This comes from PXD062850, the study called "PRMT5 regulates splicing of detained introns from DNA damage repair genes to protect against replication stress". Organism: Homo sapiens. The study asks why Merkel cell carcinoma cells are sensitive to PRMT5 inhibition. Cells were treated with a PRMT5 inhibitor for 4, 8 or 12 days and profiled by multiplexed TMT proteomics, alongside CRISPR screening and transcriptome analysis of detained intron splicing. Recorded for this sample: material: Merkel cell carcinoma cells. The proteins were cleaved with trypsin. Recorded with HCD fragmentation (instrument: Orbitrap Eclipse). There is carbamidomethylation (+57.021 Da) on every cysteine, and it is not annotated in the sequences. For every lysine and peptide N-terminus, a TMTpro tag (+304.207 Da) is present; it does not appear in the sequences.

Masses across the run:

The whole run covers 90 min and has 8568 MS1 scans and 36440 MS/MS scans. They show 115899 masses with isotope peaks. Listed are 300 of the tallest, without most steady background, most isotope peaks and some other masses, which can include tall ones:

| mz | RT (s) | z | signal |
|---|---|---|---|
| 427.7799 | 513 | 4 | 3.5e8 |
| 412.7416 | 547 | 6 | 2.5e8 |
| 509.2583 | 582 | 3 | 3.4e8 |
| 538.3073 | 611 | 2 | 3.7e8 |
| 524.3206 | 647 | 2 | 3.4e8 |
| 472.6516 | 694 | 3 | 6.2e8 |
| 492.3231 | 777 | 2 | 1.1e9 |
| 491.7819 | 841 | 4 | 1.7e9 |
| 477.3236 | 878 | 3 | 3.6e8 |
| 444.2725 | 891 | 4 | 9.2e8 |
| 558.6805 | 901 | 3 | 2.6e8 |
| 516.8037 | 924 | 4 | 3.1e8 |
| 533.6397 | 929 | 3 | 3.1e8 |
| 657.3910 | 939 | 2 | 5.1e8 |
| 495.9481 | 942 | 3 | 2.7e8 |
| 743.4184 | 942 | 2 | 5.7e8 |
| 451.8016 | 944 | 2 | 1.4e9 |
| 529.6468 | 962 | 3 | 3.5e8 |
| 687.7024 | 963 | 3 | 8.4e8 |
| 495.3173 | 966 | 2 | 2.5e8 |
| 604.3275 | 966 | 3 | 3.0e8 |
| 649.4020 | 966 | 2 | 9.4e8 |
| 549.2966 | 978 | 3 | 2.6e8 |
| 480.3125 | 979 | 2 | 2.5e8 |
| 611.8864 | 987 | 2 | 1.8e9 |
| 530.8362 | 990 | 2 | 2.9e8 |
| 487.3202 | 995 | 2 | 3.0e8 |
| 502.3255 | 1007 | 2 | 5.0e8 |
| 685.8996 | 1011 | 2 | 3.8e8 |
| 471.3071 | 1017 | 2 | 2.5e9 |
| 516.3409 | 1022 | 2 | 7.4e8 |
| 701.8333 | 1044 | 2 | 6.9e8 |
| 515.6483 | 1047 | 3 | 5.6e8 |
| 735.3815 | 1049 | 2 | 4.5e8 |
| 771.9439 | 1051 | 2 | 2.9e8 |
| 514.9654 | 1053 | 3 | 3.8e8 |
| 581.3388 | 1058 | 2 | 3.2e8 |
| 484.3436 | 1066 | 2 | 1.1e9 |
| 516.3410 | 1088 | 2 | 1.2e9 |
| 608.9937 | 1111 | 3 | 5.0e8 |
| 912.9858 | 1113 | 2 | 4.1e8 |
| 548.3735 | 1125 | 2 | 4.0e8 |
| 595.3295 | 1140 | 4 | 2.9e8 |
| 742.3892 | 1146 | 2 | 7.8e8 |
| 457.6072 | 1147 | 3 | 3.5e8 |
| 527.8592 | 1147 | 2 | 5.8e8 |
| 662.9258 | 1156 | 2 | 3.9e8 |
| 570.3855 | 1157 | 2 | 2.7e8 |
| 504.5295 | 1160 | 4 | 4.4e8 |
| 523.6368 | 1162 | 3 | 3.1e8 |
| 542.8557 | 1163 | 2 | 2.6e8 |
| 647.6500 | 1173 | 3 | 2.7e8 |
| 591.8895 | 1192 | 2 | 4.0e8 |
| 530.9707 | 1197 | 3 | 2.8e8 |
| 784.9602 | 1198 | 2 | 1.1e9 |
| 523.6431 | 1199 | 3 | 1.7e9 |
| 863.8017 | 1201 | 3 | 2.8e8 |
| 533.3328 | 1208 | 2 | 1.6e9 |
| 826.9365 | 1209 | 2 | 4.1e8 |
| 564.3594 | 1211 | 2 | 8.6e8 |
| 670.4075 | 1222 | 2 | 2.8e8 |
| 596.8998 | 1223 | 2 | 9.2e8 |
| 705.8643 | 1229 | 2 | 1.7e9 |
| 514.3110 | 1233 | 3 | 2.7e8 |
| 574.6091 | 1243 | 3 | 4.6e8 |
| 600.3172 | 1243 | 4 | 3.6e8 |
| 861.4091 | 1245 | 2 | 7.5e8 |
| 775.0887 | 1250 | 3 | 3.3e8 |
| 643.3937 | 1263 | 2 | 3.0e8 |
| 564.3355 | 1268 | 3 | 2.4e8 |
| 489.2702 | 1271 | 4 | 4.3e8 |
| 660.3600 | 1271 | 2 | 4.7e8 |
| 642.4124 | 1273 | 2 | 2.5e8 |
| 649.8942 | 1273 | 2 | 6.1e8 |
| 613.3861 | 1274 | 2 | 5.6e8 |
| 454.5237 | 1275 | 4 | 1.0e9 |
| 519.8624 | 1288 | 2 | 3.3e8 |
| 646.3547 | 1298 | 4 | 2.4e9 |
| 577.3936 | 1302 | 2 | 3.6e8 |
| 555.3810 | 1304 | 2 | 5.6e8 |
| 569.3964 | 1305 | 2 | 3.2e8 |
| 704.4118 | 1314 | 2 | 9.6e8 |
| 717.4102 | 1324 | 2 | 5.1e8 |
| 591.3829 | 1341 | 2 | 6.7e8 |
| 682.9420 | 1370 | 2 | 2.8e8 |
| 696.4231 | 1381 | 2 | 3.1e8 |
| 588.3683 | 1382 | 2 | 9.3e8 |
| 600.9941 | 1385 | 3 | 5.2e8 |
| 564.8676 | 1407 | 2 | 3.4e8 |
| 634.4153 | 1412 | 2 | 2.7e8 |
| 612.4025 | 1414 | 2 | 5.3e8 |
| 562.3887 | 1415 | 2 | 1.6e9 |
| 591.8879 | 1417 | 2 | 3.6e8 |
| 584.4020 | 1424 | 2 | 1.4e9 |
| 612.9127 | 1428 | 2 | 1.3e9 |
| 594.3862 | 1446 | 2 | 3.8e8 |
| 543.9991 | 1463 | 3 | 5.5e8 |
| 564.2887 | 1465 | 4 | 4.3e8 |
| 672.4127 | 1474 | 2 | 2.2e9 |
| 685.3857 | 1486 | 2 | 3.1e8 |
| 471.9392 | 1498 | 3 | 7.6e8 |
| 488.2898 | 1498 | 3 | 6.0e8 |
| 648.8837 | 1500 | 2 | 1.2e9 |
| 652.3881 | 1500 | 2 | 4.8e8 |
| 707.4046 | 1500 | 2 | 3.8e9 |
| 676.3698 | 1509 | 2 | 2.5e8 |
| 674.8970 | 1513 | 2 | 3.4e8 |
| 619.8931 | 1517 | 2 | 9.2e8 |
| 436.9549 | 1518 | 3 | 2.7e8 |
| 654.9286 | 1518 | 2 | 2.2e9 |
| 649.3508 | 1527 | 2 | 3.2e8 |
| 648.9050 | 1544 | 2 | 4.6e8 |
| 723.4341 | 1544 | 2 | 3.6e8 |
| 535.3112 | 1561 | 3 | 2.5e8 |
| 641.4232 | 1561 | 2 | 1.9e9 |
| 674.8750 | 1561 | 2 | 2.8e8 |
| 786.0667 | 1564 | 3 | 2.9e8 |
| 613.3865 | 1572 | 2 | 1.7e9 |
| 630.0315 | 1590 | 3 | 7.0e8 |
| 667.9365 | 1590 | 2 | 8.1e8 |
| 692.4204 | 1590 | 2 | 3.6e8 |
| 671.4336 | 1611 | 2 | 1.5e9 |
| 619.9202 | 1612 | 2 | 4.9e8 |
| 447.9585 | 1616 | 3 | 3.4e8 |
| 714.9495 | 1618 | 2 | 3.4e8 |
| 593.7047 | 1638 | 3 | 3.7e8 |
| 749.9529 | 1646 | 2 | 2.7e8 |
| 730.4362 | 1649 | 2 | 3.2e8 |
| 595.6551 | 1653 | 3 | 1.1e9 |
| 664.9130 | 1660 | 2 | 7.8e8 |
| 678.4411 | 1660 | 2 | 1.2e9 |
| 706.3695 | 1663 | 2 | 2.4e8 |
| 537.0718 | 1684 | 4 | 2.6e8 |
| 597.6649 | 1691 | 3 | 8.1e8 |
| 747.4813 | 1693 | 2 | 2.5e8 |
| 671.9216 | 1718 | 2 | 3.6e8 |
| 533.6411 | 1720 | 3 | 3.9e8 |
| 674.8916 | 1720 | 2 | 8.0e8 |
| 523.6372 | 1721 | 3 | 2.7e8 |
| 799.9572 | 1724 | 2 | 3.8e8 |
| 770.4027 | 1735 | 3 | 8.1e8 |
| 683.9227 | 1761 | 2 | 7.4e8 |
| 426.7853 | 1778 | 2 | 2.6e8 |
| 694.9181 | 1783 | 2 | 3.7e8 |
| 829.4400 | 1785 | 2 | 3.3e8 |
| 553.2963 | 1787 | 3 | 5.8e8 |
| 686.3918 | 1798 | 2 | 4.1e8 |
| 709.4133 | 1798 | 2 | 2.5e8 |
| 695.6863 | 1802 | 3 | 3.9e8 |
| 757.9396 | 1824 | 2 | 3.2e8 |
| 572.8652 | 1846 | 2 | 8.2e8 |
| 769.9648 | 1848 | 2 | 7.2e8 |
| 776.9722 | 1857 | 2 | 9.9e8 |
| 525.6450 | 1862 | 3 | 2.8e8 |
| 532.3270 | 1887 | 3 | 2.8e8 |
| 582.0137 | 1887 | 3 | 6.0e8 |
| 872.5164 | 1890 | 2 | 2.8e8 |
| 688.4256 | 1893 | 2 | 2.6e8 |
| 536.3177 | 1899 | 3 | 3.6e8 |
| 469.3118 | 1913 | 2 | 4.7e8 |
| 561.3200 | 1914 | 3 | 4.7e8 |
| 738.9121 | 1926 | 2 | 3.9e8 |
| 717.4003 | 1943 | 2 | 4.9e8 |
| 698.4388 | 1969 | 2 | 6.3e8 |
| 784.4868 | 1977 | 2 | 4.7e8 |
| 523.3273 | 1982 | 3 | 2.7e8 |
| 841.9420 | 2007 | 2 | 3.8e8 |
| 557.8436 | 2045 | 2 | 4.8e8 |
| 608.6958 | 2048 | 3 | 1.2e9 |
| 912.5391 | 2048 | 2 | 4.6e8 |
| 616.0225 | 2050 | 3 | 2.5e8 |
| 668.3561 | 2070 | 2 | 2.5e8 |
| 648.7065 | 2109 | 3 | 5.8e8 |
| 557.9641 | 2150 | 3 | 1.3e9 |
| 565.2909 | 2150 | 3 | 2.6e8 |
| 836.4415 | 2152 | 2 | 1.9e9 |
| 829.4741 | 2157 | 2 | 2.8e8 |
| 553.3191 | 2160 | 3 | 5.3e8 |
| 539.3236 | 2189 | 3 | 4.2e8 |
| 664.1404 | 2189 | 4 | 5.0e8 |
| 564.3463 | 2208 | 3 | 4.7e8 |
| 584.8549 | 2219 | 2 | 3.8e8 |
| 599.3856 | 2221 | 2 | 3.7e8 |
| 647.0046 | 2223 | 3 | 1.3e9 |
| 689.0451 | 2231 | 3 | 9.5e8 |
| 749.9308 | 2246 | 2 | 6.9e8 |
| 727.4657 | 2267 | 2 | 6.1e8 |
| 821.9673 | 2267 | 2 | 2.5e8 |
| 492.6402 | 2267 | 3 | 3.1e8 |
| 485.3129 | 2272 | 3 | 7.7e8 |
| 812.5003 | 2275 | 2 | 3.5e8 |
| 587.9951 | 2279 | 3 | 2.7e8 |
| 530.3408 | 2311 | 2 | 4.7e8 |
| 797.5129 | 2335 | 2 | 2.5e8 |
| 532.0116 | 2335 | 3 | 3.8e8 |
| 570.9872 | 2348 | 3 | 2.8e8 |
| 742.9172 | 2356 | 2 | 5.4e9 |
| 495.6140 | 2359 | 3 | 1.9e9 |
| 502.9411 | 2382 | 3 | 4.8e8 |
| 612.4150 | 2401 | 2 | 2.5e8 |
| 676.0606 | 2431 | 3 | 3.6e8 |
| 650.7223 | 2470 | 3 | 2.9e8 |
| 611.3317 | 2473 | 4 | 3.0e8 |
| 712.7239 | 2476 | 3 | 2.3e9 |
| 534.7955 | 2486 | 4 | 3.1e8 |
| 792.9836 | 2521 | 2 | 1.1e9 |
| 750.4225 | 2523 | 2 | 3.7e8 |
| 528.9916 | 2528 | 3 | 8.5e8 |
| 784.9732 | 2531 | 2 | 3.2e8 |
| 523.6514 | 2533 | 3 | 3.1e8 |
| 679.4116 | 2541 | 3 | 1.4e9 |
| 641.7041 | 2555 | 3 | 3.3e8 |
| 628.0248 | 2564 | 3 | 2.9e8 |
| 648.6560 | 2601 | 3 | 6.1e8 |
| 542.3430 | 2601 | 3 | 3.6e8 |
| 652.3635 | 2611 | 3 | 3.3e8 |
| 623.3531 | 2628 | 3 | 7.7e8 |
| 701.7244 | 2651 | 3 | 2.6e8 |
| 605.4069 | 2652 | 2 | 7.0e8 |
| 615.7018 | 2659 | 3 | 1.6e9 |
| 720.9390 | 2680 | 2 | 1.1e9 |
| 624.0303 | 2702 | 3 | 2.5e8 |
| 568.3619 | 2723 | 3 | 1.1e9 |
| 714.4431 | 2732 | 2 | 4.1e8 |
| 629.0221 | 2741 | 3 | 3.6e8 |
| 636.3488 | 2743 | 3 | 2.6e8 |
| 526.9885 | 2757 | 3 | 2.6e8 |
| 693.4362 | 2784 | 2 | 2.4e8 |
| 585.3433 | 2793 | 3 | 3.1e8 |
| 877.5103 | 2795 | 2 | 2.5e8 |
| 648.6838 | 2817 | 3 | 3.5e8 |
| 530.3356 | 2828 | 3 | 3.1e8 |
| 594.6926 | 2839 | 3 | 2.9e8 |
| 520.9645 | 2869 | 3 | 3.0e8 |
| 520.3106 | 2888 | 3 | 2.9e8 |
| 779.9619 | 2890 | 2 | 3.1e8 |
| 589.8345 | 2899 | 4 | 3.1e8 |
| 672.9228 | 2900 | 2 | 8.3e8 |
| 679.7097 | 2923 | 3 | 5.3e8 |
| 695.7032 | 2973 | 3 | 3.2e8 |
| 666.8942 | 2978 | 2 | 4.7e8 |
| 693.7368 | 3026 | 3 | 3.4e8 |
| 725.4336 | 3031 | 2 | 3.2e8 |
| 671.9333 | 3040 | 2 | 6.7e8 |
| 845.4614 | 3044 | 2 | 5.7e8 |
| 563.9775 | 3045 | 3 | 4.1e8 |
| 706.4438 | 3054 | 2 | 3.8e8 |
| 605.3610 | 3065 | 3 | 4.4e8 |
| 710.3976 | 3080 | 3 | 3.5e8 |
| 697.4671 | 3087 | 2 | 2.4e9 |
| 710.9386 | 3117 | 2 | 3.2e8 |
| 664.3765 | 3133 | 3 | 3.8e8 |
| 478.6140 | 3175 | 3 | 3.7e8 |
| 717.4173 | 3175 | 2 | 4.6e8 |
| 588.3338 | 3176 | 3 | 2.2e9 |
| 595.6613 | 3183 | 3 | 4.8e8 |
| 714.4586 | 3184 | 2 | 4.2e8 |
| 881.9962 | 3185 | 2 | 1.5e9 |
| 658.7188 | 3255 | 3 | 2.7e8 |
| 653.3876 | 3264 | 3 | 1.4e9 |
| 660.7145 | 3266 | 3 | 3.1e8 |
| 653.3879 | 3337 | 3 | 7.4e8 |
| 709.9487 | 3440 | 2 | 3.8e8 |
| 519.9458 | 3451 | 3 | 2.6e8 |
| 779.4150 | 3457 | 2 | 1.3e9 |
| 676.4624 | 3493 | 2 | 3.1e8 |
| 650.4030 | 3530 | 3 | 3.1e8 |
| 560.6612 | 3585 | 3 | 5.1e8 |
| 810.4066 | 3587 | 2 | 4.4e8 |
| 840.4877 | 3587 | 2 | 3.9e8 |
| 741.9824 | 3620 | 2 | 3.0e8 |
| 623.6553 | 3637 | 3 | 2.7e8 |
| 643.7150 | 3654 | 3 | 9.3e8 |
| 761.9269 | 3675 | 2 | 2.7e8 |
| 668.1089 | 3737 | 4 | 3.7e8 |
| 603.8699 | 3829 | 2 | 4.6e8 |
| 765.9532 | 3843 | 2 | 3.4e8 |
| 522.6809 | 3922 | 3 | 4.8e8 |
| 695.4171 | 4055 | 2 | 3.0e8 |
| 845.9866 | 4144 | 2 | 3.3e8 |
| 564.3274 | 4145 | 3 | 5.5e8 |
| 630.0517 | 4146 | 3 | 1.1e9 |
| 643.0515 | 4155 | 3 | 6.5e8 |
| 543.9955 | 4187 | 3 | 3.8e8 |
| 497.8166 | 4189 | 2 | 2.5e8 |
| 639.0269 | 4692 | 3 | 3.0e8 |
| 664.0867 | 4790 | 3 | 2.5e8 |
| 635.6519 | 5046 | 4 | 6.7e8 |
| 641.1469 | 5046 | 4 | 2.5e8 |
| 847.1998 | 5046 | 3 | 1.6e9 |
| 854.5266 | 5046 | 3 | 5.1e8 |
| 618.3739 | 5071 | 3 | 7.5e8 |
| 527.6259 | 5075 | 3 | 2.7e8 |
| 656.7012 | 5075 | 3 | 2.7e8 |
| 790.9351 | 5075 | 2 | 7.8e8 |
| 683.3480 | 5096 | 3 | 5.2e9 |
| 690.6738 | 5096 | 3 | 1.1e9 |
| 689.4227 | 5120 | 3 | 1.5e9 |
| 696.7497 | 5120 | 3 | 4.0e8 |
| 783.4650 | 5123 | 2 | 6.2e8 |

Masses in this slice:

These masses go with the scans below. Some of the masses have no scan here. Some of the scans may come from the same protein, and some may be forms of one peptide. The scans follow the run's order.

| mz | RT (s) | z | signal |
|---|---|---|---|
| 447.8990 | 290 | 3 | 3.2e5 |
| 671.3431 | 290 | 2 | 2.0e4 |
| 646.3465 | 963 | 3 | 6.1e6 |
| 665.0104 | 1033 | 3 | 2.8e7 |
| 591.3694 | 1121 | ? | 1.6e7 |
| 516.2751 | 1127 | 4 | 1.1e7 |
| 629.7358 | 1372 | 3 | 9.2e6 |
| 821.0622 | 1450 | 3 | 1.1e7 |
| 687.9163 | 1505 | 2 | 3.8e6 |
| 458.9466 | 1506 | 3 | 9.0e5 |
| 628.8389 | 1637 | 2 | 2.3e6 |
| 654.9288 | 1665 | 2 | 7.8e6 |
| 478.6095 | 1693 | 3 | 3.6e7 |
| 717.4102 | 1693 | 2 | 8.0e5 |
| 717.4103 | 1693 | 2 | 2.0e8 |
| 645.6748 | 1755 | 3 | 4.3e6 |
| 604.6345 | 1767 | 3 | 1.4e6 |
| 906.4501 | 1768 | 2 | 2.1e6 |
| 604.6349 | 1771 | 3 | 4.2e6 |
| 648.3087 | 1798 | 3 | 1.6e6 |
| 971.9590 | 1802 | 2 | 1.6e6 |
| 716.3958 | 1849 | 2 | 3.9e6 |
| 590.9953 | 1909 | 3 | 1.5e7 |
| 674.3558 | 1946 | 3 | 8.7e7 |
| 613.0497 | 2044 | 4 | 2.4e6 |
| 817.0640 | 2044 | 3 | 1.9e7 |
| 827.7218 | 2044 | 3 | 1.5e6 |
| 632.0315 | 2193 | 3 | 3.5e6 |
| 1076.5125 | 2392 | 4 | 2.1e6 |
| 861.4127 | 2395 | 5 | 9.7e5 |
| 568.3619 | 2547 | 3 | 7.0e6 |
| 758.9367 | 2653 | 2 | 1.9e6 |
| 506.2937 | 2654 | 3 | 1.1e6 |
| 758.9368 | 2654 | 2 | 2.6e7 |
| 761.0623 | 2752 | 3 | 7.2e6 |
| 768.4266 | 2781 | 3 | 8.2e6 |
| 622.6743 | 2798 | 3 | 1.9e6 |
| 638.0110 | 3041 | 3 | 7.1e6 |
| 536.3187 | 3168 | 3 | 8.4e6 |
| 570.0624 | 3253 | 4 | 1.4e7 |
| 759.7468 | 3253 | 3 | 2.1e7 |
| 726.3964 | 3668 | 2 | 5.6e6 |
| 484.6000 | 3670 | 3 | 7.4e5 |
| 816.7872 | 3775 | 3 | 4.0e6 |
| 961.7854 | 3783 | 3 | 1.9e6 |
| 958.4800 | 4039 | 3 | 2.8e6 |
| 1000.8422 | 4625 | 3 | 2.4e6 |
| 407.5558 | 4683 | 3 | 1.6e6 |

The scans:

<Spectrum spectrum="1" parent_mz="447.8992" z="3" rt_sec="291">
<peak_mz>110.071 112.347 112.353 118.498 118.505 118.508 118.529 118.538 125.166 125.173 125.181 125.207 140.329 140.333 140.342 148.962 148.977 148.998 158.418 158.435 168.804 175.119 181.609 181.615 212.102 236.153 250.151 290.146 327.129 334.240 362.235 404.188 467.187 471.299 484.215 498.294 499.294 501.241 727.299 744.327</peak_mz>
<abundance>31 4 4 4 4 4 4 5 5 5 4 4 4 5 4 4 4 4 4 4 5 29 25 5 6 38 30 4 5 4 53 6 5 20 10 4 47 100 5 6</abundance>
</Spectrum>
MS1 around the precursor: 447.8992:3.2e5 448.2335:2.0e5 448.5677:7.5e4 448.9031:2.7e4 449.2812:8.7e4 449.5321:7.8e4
What each peak is: 110.071: imm. H, 175.119: y1, 212.102: int PN, 250.151: b2++, 290.146: y2, 327.129: int DPN, 334.240: a1, 362.235: b1, 404.188: y3, 471.299: a2, 484.215: y4-NH3, 499.294: b2, 501.241: y4, 727.299: y6-NH3, 744.327: y6
Best hit: GHVQDPNDR
Chance of being right: 99%

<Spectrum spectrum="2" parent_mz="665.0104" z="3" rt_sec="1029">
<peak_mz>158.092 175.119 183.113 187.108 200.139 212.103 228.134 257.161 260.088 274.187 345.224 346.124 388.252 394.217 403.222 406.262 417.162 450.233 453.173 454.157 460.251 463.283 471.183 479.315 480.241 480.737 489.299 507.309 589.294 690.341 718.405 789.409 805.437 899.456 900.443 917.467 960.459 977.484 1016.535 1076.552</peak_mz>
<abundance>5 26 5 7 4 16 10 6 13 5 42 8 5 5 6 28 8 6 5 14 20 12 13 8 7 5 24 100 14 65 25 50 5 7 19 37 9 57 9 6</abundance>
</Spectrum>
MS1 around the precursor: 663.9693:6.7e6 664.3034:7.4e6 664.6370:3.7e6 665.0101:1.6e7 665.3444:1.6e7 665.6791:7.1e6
What each peak is: 158.092: y1-NH3, 175.119: y1, 200.139: int VQ-CO, 212.103: int PN, 228.134: int VQ, 257.161: y2-NH3, 260.088: int SGD, 274.187: y2, 345.224: y3, 346.124: int TED, 406.262: b1, 417.162: int TEDA, 450.233: y8-H2O++, 460.251: y4, 471.183: int PNSGD, 479.315: a2, 489.299: b2-H2O, 507.309: b2, 589.294: y5, 690.341: y6, 718.405: b4, 789.409: y7, 805.437: b5, 899.456: y8-H2O, 900.443: y8-NH3, 917.467: y8, 960.459: b7-NH3, 977.484: b7, 1016.535: y9, 1076.552: b8
Best hit: TTPNSGDVQVTEDAVR
Chance of being right: 99%

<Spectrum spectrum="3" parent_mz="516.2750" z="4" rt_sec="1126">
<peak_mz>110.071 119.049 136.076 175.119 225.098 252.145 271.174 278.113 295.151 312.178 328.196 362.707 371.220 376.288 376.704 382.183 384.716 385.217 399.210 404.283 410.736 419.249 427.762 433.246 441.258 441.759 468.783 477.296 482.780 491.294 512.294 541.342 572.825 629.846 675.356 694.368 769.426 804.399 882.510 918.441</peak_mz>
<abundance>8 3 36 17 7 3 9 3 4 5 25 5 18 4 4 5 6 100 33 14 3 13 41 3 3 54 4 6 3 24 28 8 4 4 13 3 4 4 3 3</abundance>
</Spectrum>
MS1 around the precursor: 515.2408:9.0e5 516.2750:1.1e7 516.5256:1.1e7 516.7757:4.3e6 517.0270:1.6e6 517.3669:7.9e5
What each peak is: 110.071: imm. H, 136.076: imm. Y, 175.119: y1, 225.098: int SH, 271.174: b2++, 278.113: int YN, 295.151: y2-NH3, 312.178: y2, 328.196: b3++, 376.288: a1, 376.704: b4-NH3++, 382.183: y3-NH3, 385.217: b4++, 399.210: y3, 404.283: b1, 433.246: b5-NH3++, 441.759: b5++, 482.780: b6-NH3++, 491.294: b6++, 512.294: y4, 541.342: b2, 572.825: b7++, 629.846: b8++, 675.356: y5, 694.368: b9++, 769.426: b4, 804.399: y6, 882.510: b5, 918.441: y7
Best hit: VHNNIVYNEYISHR
Chance of being right: 99%

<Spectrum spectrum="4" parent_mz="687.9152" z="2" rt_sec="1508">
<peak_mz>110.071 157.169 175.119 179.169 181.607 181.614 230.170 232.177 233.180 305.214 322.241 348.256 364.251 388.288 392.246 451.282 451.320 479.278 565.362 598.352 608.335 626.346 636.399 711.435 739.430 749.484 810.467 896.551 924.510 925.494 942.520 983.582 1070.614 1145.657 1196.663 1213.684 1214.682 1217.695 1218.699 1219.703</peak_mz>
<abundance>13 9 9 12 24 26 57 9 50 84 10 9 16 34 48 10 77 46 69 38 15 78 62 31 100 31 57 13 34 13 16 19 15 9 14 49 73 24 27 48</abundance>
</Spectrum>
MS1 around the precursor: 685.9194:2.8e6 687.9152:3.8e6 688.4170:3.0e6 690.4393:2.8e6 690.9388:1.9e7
What each peak is: 305.214: cleaved tag, 364.251: a1, 392.246: b1, 451.282: a2, 451.320: y1, 479.278: b2, 565.362: y2, 598.352: a3, 608.335: b3-H2O, 626.346: b3, 636.399: y3, 711.435: a4, 739.430: b4, 749.484: y4, 810.467: b5, 896.551: y5, 924.510: b6, 983.582: y6
Best hit: SSFLANK
Chance of being right: 99%

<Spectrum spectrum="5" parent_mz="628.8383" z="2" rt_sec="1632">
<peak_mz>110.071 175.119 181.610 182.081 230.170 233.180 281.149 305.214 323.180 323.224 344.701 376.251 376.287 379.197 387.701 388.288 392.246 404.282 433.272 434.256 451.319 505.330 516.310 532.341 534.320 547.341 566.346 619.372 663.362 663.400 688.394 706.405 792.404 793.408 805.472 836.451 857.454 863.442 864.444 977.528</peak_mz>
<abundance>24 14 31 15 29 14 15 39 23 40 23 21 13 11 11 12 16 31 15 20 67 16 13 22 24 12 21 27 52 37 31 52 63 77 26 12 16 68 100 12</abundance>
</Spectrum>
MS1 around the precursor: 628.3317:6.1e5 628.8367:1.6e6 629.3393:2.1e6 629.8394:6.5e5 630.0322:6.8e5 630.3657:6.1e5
What each peak is: 182.081: y1, 281.149: y2, 305.214: cleaved tag, 376.251: b1, 433.272: b2, 516.310: b3-H2O, 534.320: b3, 663.362: b4, 792.404: b5, 863.442: b6
Best hit: AGTEEAIVY
Chance of being right: 99%

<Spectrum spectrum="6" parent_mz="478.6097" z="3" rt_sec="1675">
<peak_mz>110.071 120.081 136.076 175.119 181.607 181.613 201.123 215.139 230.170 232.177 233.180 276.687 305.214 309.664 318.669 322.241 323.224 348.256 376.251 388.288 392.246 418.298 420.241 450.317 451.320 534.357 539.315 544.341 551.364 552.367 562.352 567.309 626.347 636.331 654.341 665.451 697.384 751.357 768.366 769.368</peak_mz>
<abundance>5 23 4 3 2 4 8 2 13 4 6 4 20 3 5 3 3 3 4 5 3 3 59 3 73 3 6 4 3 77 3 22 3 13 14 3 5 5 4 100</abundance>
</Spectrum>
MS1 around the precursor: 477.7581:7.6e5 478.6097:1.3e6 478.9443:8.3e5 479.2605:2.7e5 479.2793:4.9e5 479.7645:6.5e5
What each peak is: 120.081: imm. F, 215.139: int IT, 276.687: y2++, 305.214: cleaved tag, 392.246: a1, 420.241: b1, 451.320: y1, 534.357: y2-H2O, 539.315: a2, 552.367: y2, 567.309: b2, 626.347: a3, 636.331: b3-H2O, 654.341: b3, 665.451: y3, 751.357: b4-H2O, 769.368: b4
Best hit: DFSDITK
Chance of being right: 99%

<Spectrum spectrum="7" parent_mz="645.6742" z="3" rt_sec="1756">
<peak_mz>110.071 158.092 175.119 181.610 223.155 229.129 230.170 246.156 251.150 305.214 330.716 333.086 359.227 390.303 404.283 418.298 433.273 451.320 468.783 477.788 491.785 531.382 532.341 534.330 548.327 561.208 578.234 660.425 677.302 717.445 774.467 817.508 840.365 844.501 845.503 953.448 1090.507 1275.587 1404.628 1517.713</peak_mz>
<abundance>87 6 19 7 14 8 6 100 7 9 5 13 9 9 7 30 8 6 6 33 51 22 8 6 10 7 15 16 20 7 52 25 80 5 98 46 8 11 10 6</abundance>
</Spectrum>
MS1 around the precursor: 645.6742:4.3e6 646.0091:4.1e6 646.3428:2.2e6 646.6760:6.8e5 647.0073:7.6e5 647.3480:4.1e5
What each peak is: 110.071: imm. H, 158.092: y1-NH3, 175.119: y1, 223.155: int HI-CO, 229.129: y2-NH3, 246.156: y2, 251.150: int HI, 305.214: cleaved tag, 333.086: int CGD, 390.303: a1, 418.298: b1, 491.785: b7++, 531.382: b2, 548.327: b8++, 561.208: y5-NH3, 578.234: y5, 660.425: b3, 677.302: y6, 717.445: b4, 774.467: b5, 817.508: a6, 840.365: y7, 845.503: b6, 953.448: y8, 1090.507: y9, 1275.587: y12, 1404.628: y13, 1517.713: y14
Best hit: LIEGGAHIYVCGDAR
Chance of being right: 99%

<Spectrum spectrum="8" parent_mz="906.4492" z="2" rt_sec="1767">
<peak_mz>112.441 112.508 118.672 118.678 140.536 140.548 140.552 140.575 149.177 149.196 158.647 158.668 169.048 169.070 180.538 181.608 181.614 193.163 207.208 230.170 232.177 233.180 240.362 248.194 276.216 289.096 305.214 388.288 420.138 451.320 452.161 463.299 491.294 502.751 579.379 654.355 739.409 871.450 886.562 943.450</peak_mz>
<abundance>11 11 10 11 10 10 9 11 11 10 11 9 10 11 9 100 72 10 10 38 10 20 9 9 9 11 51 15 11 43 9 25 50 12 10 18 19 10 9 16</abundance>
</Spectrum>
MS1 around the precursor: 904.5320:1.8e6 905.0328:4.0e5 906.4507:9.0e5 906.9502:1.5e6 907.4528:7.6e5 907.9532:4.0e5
What each peak is: 305.214: cleaved tag, 420.138: int CQM, 451.320: y1, 452.161: int YCQ, 463.299: a1, 491.294: b1, 579.379: y2, 654.355: b2, 739.409: y3
Best hit: WYCQMCQK
Chance of being right: 98%

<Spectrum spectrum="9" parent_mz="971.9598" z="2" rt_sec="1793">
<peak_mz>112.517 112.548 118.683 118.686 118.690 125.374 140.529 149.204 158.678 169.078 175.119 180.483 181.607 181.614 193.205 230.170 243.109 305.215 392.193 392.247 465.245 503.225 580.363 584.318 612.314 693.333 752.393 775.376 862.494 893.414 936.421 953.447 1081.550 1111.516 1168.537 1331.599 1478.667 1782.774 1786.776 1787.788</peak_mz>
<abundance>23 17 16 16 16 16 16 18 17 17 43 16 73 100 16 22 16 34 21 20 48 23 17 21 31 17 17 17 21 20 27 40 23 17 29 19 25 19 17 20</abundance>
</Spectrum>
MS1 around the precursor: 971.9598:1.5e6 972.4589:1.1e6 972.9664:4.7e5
What each peak is: 175.119: y1, 243.109: int GGQ, 305.215: cleaved tag, 465.245: b1, 503.225: int PYGGQ, 584.318: a2, 612.314: b2, 693.333: y6, 775.376: b3, 936.421: y8-NH3, 953.447: y8, 1111.516: y10, 1168.537: y11, 1331.599: y12, 1478.667: y13
Best hit: CFYGGTPYGGQFER
Chance of being right: 99%

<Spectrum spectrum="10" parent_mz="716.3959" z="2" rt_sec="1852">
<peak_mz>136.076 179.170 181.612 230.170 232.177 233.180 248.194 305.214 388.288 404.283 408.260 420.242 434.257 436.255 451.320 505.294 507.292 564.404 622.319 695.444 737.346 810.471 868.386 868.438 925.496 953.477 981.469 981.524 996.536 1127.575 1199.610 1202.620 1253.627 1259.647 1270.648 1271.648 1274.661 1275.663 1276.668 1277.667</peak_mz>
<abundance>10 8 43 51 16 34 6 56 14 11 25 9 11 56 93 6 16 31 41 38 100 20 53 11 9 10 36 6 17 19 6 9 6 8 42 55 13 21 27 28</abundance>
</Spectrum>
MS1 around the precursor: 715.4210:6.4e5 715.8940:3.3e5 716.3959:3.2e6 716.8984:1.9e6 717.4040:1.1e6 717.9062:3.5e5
What each peak is: 305.214: cleaved tag, 408.260: a1, 436.255: b1, 451.320: y1, 507.292: b2, 564.404: y2, 622.319: b3, 695.444: y3, 737.346: b4, 810.471: y4, 868.386: b5, 925.496: y5, 953.477: a6, 981.469: b6, 996.536: y6
Best hit: MADDMLK
Chance of being right: 99%

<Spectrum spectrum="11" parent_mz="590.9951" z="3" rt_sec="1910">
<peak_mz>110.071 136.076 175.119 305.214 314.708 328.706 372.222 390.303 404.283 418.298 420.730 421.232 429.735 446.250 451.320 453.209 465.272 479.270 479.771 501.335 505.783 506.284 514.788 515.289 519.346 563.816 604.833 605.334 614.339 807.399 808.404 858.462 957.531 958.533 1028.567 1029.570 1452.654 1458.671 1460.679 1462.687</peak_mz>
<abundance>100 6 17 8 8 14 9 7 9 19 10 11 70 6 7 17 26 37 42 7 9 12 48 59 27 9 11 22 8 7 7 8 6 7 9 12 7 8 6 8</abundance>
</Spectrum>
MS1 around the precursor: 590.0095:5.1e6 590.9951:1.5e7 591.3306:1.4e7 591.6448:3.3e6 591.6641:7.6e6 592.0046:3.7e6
What each peak is: 110.071: imm. H, 136.076: imm. Y, 305.214: cleaved tag, 328.706: b3++, 372.222: b4++, 390.303: a1, 418.298: b1, 420.730: b5-H2O++, 429.735: b5++, 479.270: b6++, 479.771: b6++ iso1, 501.335: b2-H2O, 505.783: b7-H2O++, 514.788: b7++, 515.289: b7++ iso1, 519.346: b2, 604.833: b9-H2O++, 858.462: b5, 957.531: b6, 958.533: b6 iso1, 1028.567: b7
Best hit: ITHSDVAPTHILY
Chance of being right: 99%

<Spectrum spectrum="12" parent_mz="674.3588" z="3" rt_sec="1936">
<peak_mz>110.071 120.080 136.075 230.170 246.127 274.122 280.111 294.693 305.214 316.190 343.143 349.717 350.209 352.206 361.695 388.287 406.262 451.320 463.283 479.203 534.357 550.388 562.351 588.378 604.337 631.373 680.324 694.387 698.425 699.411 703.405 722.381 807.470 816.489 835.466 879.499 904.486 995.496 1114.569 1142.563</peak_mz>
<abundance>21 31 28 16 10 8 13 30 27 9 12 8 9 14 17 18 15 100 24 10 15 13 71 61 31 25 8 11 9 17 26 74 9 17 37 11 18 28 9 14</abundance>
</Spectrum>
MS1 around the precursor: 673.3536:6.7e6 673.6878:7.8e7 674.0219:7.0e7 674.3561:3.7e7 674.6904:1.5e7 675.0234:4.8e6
What each peak is: 110.071: imm. H, 120.080: imm. F, 136.075: imm. Y, 246.127: int CI-CO, 274.122: int CI, 294.693: y2++, 305.214: cleaved tag, 350.209: y3-NH3++, 406.262: b1, 451.320: y1, 463.283: b2, 534.357: a3, 562.351: b3, 588.378: y2, 694.387: a4, 698.425: y3-H2O, 699.411: y3-NH3, 722.381: b4, 807.470: a5, 835.466: b5, 879.499: y4, 995.496: b6, 1114.569: a7, 1142.563: b7
Best hit: TGVCICFYQHK
Chance of being right: 99%

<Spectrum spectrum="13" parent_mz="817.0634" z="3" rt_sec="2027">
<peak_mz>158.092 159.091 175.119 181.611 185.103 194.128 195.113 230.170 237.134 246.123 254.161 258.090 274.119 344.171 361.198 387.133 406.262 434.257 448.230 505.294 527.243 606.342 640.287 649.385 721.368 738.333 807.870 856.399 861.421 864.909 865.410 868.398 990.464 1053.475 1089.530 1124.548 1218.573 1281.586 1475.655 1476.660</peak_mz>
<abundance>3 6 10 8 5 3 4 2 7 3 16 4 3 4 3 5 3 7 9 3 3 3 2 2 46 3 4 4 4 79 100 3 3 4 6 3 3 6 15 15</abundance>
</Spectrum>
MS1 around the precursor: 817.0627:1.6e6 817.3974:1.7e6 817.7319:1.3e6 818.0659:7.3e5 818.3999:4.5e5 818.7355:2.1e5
What each peak is: 158.092: y1-NH3, 159.091: imm. W, 175.119: y1, 246.123: int SW-CO, 254.161: int PR, 258.090: int PC, 274.119: int SW, 344.171: y2-NH3, 361.198: y2, 387.133: int PCE, 406.262: a1, 434.257: b1, 448.230: y3, 505.294: b2, 606.342: b3, 640.287: int PRPCE, 721.368: b4, 738.333: y12++, 807.870: y13-NH3++, 856.399: y14-NH3++, 861.421: y7, 864.909: y14++, 865.410: y14++ iso1, 990.464: y8, 1089.530: y9, 1218.573: y10, 1475.655: y12, 1476.660: y12 iso1
Best hit: EATDPRPCEVENAVESWR
Chance of being right: 99%

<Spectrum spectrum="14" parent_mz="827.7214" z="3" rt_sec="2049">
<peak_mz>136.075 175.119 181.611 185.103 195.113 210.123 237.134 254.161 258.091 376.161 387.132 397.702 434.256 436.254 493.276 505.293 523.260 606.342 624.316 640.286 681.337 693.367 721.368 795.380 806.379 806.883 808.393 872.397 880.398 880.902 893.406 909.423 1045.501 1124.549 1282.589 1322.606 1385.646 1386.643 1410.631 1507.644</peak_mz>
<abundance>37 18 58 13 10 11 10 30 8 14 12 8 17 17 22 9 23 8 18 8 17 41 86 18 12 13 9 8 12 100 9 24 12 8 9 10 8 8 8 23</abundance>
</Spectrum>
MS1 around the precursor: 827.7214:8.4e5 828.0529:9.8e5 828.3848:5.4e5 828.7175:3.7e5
What each peak is: 175.119: y1, 376.161: y2-NH3, 387.132: int PCE, 434.256: b1, 505.293: b2, 606.342: b3, 640.286: int PRPCE, 721.368: b4, 872.397: y14-NH3++, 880.902: y14++, 893.406: y7, 1507.644: y12
Best hit: EATDPRPCEVENAVESW(+31.99)R
Chance of being right: 40%

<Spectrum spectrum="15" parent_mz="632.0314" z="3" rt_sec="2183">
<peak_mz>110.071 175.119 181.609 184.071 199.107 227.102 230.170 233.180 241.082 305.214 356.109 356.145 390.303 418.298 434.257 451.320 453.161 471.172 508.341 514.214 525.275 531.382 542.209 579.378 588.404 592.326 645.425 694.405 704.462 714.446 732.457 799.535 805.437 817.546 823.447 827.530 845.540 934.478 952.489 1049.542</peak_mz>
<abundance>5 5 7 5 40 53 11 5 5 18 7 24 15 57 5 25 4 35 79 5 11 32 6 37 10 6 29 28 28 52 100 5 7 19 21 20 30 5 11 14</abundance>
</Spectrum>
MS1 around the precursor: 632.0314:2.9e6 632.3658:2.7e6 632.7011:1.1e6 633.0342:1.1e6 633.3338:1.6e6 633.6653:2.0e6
What each peak is: 199.107: int PE-CO, 227.102: int PE, 305.214: cleaved tag, 356.145: int PEE, 390.303: a1, 418.298: b1, 451.320: y1, 471.172: int PEED, 508.341: y2, 525.275: y7++, 531.382: b2, 542.209: int PEEDA, 579.378: y3, 588.404: b3, 645.425: b4, 694.405: y4, 704.462: a5, 714.446: b5-H2O, 732.457: b5, 805.437: y5-H2O, 817.546: a6, 823.447: y5, 827.530: b6-H2O, 845.540: b6, 934.478: y6-H2O, 952.489: y6, 1049.542: y7
Best hit: LIGGSIPEEDAGK
Chance of being right: 99%

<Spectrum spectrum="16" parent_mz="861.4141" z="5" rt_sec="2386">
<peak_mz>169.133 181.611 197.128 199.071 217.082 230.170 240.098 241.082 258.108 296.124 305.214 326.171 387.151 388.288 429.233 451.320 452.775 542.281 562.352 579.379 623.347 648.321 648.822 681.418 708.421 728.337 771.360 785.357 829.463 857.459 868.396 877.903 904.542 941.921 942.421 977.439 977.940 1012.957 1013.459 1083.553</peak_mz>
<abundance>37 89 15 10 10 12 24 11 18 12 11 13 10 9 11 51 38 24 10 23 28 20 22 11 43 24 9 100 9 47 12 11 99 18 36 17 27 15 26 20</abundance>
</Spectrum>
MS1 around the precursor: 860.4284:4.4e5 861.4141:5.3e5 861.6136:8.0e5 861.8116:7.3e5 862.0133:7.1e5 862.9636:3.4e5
What each peak is: 169.133: int PV-CO, 197.128: int PV, 199.071: int SE-H2O, 217.082: int SE, 240.098: int EQ-H2O, 258.108: int EQ, 305.214: cleaved tag, 326.171: int PVE, 387.151: int EQE, 429.233: b5++, 451.320: y1, 452.775: y5++, 542.281: b7++, 562.352: y2-NH3, 579.379: y2, 623.347: b3, 648.321: b9++, 648.822: b9++ iso1, 708.421: y3, 728.337: b10++, 785.357: b11++, 829.463: a5, 857.459: b5, 868.396: b13-H2O++, 904.542: y5, 941.921: b14++, 942.421: b14++ iso1, 977.439: b15++, 977.940: b15++ iso1, 1012.957: b16++, 1013.459: b16++ iso1, 1083.553: b7
Best hit: NGFPHPEPDCNPSEAASEESNSEIEQEIPVEQK
Chance of being right: 90%

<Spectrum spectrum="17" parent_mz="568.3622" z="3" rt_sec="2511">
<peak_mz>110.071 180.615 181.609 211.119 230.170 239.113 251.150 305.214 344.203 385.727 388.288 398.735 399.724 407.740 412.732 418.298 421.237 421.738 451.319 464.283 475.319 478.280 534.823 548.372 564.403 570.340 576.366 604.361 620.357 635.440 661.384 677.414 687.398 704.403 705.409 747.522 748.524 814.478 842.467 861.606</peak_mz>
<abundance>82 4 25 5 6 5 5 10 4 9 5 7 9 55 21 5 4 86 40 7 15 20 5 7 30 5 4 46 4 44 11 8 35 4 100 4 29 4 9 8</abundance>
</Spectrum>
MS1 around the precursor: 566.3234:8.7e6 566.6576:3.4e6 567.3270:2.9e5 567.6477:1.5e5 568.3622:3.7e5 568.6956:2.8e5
What each peak is: 110.071: imm. H, 211.119: int TH-CO, 239.113: int TH, 251.150: int HL, 305.214: cleaved tag, 412.732: b5-H2O++, 421.738: b5++, 451.319: y1, 475.319: b2, 478.280: b6++, 534.823: b7++, 564.403: y2, 570.340: b8++, 576.366: a3, 604.361: b3, 635.440: y3, 677.414: a4, 687.398: b4-H2O, 705.409: b4, 748.524: y4, 814.478: a5, 842.467: b5, 861.606: y5
Best hit: GLETHLIALK
Chance of being right: 98%

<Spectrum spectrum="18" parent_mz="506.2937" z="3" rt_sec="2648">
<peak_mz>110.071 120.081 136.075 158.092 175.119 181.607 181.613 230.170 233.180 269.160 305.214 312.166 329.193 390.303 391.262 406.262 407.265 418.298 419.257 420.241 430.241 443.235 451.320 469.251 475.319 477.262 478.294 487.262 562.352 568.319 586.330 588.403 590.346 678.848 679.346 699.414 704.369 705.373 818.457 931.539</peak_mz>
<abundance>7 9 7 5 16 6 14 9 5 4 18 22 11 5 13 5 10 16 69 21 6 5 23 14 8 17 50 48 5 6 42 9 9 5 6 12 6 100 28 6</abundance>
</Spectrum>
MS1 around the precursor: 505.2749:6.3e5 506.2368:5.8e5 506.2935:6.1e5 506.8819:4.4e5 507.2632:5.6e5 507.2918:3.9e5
What each peak is: 158.092: y1-NH3, 175.119: y1, 305.214: cleaved tag, 312.166: y3-NH3, 329.193: y3, 420.241: b1, 430.241: y4, 469.251: y5-H2O, 477.262: b2, 487.262: y5, 562.352: a3, 568.319: y6-H2O, 586.330: y6, 590.346: b3, 699.414: y7, 705.373: b4, 818.457: b5, 931.539: b6
Best hit: N(+0.98)GIDILVGTPGR
Chance of being right: 98%

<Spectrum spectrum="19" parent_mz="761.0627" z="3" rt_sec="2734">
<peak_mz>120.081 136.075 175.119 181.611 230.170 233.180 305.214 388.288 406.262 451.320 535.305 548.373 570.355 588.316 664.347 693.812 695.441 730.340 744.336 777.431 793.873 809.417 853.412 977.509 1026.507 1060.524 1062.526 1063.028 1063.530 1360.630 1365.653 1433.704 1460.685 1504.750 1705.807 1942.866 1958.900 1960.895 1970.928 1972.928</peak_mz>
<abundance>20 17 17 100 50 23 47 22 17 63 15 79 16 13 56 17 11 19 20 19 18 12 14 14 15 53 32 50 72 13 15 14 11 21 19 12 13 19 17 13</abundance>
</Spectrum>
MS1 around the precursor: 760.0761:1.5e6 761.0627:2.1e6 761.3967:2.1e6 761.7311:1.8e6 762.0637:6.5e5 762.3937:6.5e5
What each peak is: 120.081: imm. F, 305.214: cleaved tag, 406.262: b1, 451.320: y1, 535.305: b2, 548.373: y2, 588.316: y7++, 664.347: b3, 695.441: y3, 777.431: b4, 809.417: y11++, 977.509: b6, 1433.704: y9, 1504.750: y10
Best hit: TEEIAEEEETVFPK and a sodium ion in place of a proton (+21.982 Da), position not fixed by the fragments
Chance of being right: 90%

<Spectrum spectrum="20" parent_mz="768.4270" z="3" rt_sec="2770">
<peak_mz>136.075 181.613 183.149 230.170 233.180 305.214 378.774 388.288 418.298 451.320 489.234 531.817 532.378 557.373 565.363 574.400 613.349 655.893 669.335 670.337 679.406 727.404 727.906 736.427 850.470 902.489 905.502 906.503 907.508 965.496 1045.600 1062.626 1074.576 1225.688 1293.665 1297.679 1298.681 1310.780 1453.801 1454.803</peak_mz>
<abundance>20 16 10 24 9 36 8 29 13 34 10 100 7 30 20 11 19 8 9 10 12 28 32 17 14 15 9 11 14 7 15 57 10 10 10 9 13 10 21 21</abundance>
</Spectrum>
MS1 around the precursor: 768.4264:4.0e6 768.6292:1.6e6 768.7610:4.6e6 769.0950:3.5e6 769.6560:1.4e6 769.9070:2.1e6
What each peak is: 136.075: imm. Y, 305.214: cleaved tag, 418.298: b1, 451.320: y1, 489.234: int PIYD, 531.817: b6++, 557.373: b2-NH3, 565.363: y2, 574.400: b2, 613.349: b7++, 679.406: y3, 727.404: b9++, 727.906: b9++ iso1, 736.427: y4, 850.470: y5, 965.496: y6, 1045.600: b6-NH3, 1062.626: b6, 1225.688: b7, 1453.801: b9, 1454.803: b9 iso1
Best hit: LRPIYDYLDNGNNK
Chance of being right: 99%

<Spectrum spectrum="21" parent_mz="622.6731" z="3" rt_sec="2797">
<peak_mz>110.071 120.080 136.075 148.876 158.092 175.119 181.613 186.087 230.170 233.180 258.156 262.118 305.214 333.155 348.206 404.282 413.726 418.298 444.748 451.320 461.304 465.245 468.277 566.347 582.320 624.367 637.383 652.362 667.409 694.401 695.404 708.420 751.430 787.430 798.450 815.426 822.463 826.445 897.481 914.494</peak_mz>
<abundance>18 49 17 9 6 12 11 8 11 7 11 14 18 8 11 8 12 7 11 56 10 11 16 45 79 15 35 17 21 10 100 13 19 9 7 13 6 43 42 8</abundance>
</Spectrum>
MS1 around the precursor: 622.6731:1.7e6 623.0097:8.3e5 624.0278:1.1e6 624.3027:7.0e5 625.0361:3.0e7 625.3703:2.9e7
What each peak is: 120.080: imm. F, 136.075: imm. Y, 158.092: int NA-CO, 186.087: int NA, 262.118: int FN, 305.214: cleaved tag, 333.155: int AFN, 451.320: y1, 468.277: b1, 566.347: y2, 582.320: b2, 637.383: y3, 667.409: a3, 695.404: b3, 708.420: y4, 798.450: a4, 822.463: y5, 826.445: b4, 897.481: b5
Best hit: YNIMAFNAADK
Chance of being right: 99%

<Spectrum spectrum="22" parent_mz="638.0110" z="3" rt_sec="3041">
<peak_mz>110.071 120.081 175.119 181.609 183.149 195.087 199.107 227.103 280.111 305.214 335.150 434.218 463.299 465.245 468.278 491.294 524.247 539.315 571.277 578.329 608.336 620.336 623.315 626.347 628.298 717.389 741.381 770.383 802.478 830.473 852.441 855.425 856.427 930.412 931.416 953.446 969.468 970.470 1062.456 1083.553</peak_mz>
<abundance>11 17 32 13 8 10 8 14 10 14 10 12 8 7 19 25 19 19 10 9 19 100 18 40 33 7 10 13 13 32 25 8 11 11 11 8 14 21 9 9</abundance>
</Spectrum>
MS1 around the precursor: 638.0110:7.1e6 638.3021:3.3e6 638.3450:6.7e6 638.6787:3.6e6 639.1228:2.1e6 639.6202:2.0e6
What each peak is: 110.071: imm. H, 175.119: y1, 195.087: int GH, 199.107: int EP-CO, 227.103: int EP, 305.214: cleaved tag, 335.150: y2, 434.218: y3, 463.299: a1, 491.294: b1, 571.277: y4, 620.336: b2, 628.298: y5, 717.389: b3, 741.381: y6, 802.478: a4, 830.473: b4, 855.425: y7, 969.468: y8
Best hit: WEPLLNNLGHVCR
Chance of being right: 99%
Apparently also in the isolation window: YASPEMCFVFSDR, charge 3, m/z 638.30; its peaks: 524.247: y4, 539.315: b2, 623.315: y5, 626.347: b3, 770.383: y6, 852.441: b5, 930.412: y7

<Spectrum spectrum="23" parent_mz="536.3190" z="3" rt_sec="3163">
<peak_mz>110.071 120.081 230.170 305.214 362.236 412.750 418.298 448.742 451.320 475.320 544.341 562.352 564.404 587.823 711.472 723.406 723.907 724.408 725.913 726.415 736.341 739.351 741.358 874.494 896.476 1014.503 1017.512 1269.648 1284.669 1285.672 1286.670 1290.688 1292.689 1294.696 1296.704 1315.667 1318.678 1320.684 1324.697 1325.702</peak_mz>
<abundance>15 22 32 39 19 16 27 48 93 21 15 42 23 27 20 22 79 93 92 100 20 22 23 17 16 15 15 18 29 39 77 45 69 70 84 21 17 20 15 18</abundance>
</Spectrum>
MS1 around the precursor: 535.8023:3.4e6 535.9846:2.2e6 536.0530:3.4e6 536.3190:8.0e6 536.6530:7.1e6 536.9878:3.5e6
What each peak is: 120.081: imm. F, 305.214: cleaved tag, 418.298: b1, 451.320: y1, 564.404: y2, 711.472: y3, 896.476: b6
Best hit: LNLGGDFIK with a sodium ion in place of a proton (+21.982 Da); the site is not settled
Chance of being right: 25%
Alternative assignments: ISFDEFIK (10%)

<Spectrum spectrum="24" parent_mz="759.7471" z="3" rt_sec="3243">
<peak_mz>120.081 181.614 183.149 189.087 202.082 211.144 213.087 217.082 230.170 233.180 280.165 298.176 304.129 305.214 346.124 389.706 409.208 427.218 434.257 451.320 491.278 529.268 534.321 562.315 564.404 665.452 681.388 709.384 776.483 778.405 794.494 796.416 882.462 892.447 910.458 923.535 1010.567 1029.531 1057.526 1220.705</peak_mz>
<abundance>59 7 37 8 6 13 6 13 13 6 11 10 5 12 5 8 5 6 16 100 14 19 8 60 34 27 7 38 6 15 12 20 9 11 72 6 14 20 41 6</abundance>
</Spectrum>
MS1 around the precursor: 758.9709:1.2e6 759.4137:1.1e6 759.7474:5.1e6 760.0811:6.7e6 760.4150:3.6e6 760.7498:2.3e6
What each peak is: 120.081: imm. F, 183.149: int PI-CO, 189.087: int SE-CO, 202.082: int SN, 211.144: int PI, 217.082: int SE, 280.165: int PIS-H2O, 298.176: int PIS, 305.214: cleaved tag, 346.124: int SEE, 427.218: int PISE, 434.257: b1, 451.320: y1, 491.278: b2, 534.321: a3, 562.315: b3, 564.404: y2, 665.452: y3, 681.388: a4, 709.384: b4, 776.483: y4-H2O, 778.405: b5-H2O, 794.494: y4, 796.416: b5, 882.462: a6, 892.447: b6-H2O, 910.458: b6, 923.535: y5, 1010.567: y6, 1029.531: a7, 1057.526: b7, 1220.705: y8
Best hit: EGAFSNFPISEETIK
Chance of being right: 99%

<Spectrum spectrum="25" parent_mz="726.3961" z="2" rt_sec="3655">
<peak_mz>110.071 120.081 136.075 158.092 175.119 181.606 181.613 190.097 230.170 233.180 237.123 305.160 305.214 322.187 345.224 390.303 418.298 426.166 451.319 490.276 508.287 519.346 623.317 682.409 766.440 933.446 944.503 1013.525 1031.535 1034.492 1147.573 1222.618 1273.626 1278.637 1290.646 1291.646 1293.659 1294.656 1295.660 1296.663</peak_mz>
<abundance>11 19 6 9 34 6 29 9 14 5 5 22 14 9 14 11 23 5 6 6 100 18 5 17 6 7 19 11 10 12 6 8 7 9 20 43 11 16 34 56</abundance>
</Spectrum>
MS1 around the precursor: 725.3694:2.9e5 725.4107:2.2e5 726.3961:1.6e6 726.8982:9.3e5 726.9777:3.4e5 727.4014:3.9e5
What each peak is: 120.081: imm. F, 136.075: imm. Y, 158.092: y1-NH3, 175.119: y1, 305.160: y2-NH3, 305.214: cleaved tag, 322.187: y2, 390.303: a1, 418.298: b1, 426.166: int YFD, 490.276: y4-H2O, 508.287: y4, 519.346: b2, 623.317: y5, 682.409: b3, 933.446: y7, 944.503: b5, 1013.525: b6-H2O, 1031.535: b6, 1034.492: y8
Best hit: LTYFDSVFR
Chance of being right: 99%

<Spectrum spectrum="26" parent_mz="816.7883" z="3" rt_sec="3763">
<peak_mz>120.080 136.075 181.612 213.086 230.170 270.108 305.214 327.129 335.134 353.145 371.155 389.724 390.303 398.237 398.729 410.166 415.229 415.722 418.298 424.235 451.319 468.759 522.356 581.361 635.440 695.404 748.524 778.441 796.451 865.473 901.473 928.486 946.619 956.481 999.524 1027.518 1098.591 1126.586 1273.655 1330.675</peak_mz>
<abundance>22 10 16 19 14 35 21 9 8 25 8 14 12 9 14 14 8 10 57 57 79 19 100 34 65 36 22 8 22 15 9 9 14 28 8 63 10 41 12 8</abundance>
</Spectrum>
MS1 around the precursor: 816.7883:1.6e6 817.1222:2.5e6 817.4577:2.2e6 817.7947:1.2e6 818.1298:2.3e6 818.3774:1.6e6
What each peak is: 120.080: imm. F, 136.075: imm. Y, 213.086: int PD, 270.108: int GPD, 305.214: cleaved tag, 327.129: int GPDG, 371.155: int PDGT, 390.303: a1, 418.298: b1, 451.319: y1, 522.356: y2, 581.361: b2, 635.440: y3, 695.404: b3, 748.524: y4, 778.441: b4-H2O, 796.451: b4, 928.486: a5, 956.481: b5, 999.524: a6, 1027.518: b6, 1098.591: a7, 1126.586: b7, 1273.655: b8, 1330.675: b9
Best hit: LYNTCAVFGPDGTLLAK
Chance of being right: 99%

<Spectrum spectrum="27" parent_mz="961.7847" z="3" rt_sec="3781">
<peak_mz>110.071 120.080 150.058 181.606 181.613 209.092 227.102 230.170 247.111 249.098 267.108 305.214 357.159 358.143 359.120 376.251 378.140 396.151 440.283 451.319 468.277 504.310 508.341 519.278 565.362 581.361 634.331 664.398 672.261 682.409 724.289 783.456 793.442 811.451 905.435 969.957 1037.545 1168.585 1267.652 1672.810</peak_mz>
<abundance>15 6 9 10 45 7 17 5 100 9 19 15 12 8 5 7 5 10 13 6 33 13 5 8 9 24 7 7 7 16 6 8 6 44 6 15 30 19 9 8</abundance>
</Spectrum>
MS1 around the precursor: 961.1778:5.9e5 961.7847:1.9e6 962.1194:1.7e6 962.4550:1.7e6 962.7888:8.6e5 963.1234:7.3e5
What each peak is: 110.071: imm. H, 120.080: imm. F, 150.058: y1, 209.092: int EP-H2O, 227.102: int EP, 247.111: y2, 249.098: int EH-H2O, 267.108: int EH, 305.214: cleaved tag, 357.159: y3-H2O, 358.143: y3-NH3, 359.120: int NED, 378.140: int EEH-H2O, 396.151: int EEH, 440.283: a1, 468.277: b1, 581.361: b2, 664.398: b3-H2O, 682.409: b3, 783.456: a4, 793.442: b4-H2O, 811.451: b4, 905.435: b12++, 969.957: b13++, 1037.545: b6, 1168.585: b7, 1267.652: b8, 1672.810: b11
Best hit: YITEPEMVFEEHEVNEDIQPM
Chance of being right: 99%

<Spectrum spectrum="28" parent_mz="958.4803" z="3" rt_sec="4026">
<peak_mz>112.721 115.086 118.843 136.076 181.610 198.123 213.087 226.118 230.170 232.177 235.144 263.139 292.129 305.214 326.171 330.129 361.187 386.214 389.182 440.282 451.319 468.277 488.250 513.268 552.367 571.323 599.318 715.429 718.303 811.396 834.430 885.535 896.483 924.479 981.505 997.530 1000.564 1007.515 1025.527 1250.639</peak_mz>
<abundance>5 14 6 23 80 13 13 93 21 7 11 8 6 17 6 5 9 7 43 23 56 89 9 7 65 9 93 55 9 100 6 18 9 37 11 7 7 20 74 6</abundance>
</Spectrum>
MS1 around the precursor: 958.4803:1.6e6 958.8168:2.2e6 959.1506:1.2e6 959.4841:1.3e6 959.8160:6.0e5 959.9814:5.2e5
What each peak is: 136.076: imm. Y, 198.123: int PQ-CO, 213.087: int PD, 226.118: int PQ, 235.144: int YV-CO, 263.139: int YV, 292.129: int QY, 305.214: cleaved tag, 326.171: int PDL, 330.129: int VDD, 389.182: int PQY, 440.282: a1, 451.319: y1, 468.277: b1, 488.250: int PQYV, 552.367: y2, 571.323: a2, 599.318: b2, 715.429: y3, 718.303: int PQYVDD, 811.396: b4, 885.535: y5, 896.483: a5, 924.479: b5, 997.530: a6, 1000.564: y6, 1007.515: b6-H2O, 1025.527: b6, 1250.639: b8
Best hit: YMPDLTPQYVDDMDGLYTK
Chance of being right: 99%

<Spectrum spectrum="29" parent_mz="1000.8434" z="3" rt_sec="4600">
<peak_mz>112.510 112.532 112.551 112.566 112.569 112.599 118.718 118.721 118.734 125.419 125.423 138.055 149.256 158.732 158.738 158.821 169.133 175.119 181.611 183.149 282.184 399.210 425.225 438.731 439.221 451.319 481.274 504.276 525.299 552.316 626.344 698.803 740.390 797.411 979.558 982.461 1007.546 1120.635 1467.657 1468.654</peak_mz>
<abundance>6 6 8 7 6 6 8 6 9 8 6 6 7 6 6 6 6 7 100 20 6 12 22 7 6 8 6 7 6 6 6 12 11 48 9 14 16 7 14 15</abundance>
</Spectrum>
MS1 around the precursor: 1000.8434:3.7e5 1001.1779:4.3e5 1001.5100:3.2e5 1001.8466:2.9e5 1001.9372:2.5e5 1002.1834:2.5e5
What each peak is: 175.119: y1, 525.299: b2, 626.344: b3, 740.390: b4, 797.411: b5, 979.558: a7, 982.461: y8, 1007.546: b7, 1120.635: b8, 1467.657: y12, 1468.654: y12 iso1
Best hit: GYTNGPILLAQTPICDCLGFGICR
Chance of being right: 90%

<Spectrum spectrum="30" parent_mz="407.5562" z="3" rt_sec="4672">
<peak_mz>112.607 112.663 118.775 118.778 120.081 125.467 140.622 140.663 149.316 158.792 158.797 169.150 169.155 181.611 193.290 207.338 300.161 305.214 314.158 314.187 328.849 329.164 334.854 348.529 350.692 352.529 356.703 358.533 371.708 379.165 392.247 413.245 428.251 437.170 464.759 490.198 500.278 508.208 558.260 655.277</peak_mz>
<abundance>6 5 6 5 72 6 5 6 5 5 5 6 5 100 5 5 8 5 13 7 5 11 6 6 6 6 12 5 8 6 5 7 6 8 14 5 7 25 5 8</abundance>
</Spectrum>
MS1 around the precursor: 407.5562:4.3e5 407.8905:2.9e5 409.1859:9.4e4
What each peak is: none
Best hit: no reliable match

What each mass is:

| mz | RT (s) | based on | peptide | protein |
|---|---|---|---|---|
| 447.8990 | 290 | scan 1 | GHVQDPNDR | NAA25 |
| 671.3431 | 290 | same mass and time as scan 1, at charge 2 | GHVQDPNDR | NAA25 |
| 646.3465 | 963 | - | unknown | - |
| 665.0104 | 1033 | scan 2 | TTPNSGDVQVTEDAVR | GTF2F1 |
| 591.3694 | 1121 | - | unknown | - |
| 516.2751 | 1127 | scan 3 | VHNNIVYNEYISHR | KIN |
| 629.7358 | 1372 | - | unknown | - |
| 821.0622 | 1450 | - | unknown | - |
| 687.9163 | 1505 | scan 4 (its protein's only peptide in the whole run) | SSFLANK | KIF14 (rests on one peptide) |
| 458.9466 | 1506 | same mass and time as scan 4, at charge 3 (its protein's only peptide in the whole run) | SSFLANK | KIF14 (rests on one peptide) |
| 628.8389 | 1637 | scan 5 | AGTEEAIVY | NIT2 |
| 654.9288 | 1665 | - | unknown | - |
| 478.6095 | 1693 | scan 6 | DFSDITK | DDX21 |
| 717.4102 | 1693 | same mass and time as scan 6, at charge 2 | DFSDITK | DDX21 |
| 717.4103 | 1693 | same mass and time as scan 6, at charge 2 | DFSDITK | DDX21 |
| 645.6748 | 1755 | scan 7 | LIEGGAHIYVCGDAR | POR |
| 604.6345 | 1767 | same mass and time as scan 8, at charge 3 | WYCQMCQK | KIN |
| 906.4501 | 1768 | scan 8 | WYCQMCQK | KIN |
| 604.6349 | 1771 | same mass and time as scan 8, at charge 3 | WYCQMCQK | KIN |
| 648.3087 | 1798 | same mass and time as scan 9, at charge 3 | CFYGGTPYGGQFER | DDX21 |
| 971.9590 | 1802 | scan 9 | CFYGGTPYGGQFER | DDX21 |
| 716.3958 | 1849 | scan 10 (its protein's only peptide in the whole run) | MADDMLK | GCAT (rests on one peptide) |
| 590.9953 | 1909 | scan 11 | ITHSDVAPTHILY | NOL9 |
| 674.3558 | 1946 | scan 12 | TGVCICFYQHK | DDX21 |
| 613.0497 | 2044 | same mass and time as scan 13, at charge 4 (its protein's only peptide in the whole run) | EATDPRPCEVENAVESWR | CAPZA2 (rests on one peptide) |
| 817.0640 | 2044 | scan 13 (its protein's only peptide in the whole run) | EATDPRPCEVENAVESWR | CAPZA2 (rests on one peptide) |
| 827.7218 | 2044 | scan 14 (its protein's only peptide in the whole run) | EATDPRPCEVENAVESW(+31.99)R (only a guess) | CAPZA2, if the peptide is right (rests on one peptide) |
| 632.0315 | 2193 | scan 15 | LIGGSIPEEDAGK | NIT2 |
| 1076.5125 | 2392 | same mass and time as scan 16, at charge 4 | NGFPHPEPDCNPSEAASEESNSEIEQEIPVEQK | DDX21 |
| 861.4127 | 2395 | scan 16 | NGFPHPEPDCNPSEAASEESNSEIEQEIPVEQK | DDX21 |
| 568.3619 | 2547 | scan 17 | GLETHLIALK | NAA25 |
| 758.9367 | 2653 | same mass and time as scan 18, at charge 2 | N(+0.98)GIDILVGTPGR | DDX21 (or a close relative) |
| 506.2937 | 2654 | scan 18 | N(+0.98)GIDILVGTPGR | DDX21 (or a close relative) |
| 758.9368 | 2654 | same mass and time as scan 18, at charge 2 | N(+0.98)GIDILVGTPGR | DDX21 (or a close relative) |
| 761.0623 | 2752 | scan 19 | TEEIAEEEETVFPK and a sodium ion in place of a proton (+21.982 Da), position not fixed by the fragments | DDX21 |
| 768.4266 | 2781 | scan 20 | LRPIYDYLDNGNNK | NAA25 |
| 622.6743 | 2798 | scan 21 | YNIMAFNAADK | GTF2F1 |
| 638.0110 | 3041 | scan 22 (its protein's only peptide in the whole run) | WEPLLNNLGHVCR | CDC16 (rests on one peptide) |
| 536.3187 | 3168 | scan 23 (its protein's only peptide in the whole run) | LNLGGDFIK plus a sodium ion in place of a proton (+21.982 Da), site not determined (only a guess) | YIPF4, if the peptide is right (rests on one peptide) |
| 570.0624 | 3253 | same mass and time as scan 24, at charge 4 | EGAFSNFPISEETIK | DDX21 (or a close relative) |
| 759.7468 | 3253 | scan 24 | EGAFSNFPISEETIK | DDX21 (or a close relative) |
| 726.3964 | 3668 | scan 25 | LTYFDSVFR | NAA25 |
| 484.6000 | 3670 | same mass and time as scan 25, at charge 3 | LTYFDSVFR | NAA25 |
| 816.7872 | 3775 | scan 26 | LYNTCAVFGPDGTLLAK | NIT2 |
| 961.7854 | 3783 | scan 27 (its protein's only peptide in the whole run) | YITEPEMVFEEHEVNEDIQPM | GRSF1 (rests on one peptide) |
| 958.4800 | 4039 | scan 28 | YMPDLTPQYVDDMDGLYTK | NOL9 |
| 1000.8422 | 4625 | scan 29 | GYTNGPILLAQTPICDCLGFGICR | NOL9 |
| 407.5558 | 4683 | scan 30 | unknown | - |

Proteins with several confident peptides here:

- Scans 1, 17, 20 and 25: 4 peptides of N-alpha-acetyltransferase 25, NatB auxiliary subunit (NAA25, Q14CX7). These scans cover residues 5-13, 15-28, 267-275 and 910-919 of its 972 residues.
- Scans 2 and 21: 2 peptides of General transcription factor IIF subunit 1 (GTF2F1, P35269). These scans cover residues 26-36 and 445-460 of its 517 residues.
- Scans 3 and 8: 2 peptides of DNA/RNA-binding protein KIN17 (KIN, O60870). These scans cover residues 26-33 and 89-102 of its 393 residues.
- Scans 5, 15 and 26: 3 peptides of Omega-amidase NIT2 (NIT2, Q9NQR4). These scans cover residues 80-109 and 235-243 of its 276 residues.
- Scans 6, 9, 12, 16, 18, 19 and 24: 7 peptides of Nucleolar RNA helicase 2 (DDX21, Q9NR30). These scans cover residues 41-54, 152-199, 279-285, 291-304, 307-318 and 534-544 of its 783 residues. 2 of the peptides could also come from a close relative.
- Scans 11, 28 and 29: 3 peptides of Polynucleotide 5'-hydroxyl-kinase NOL9 (NOL9, Q5SY16). These scans cover residues 441-459, 559-571 and 589-612 of its 702 residues.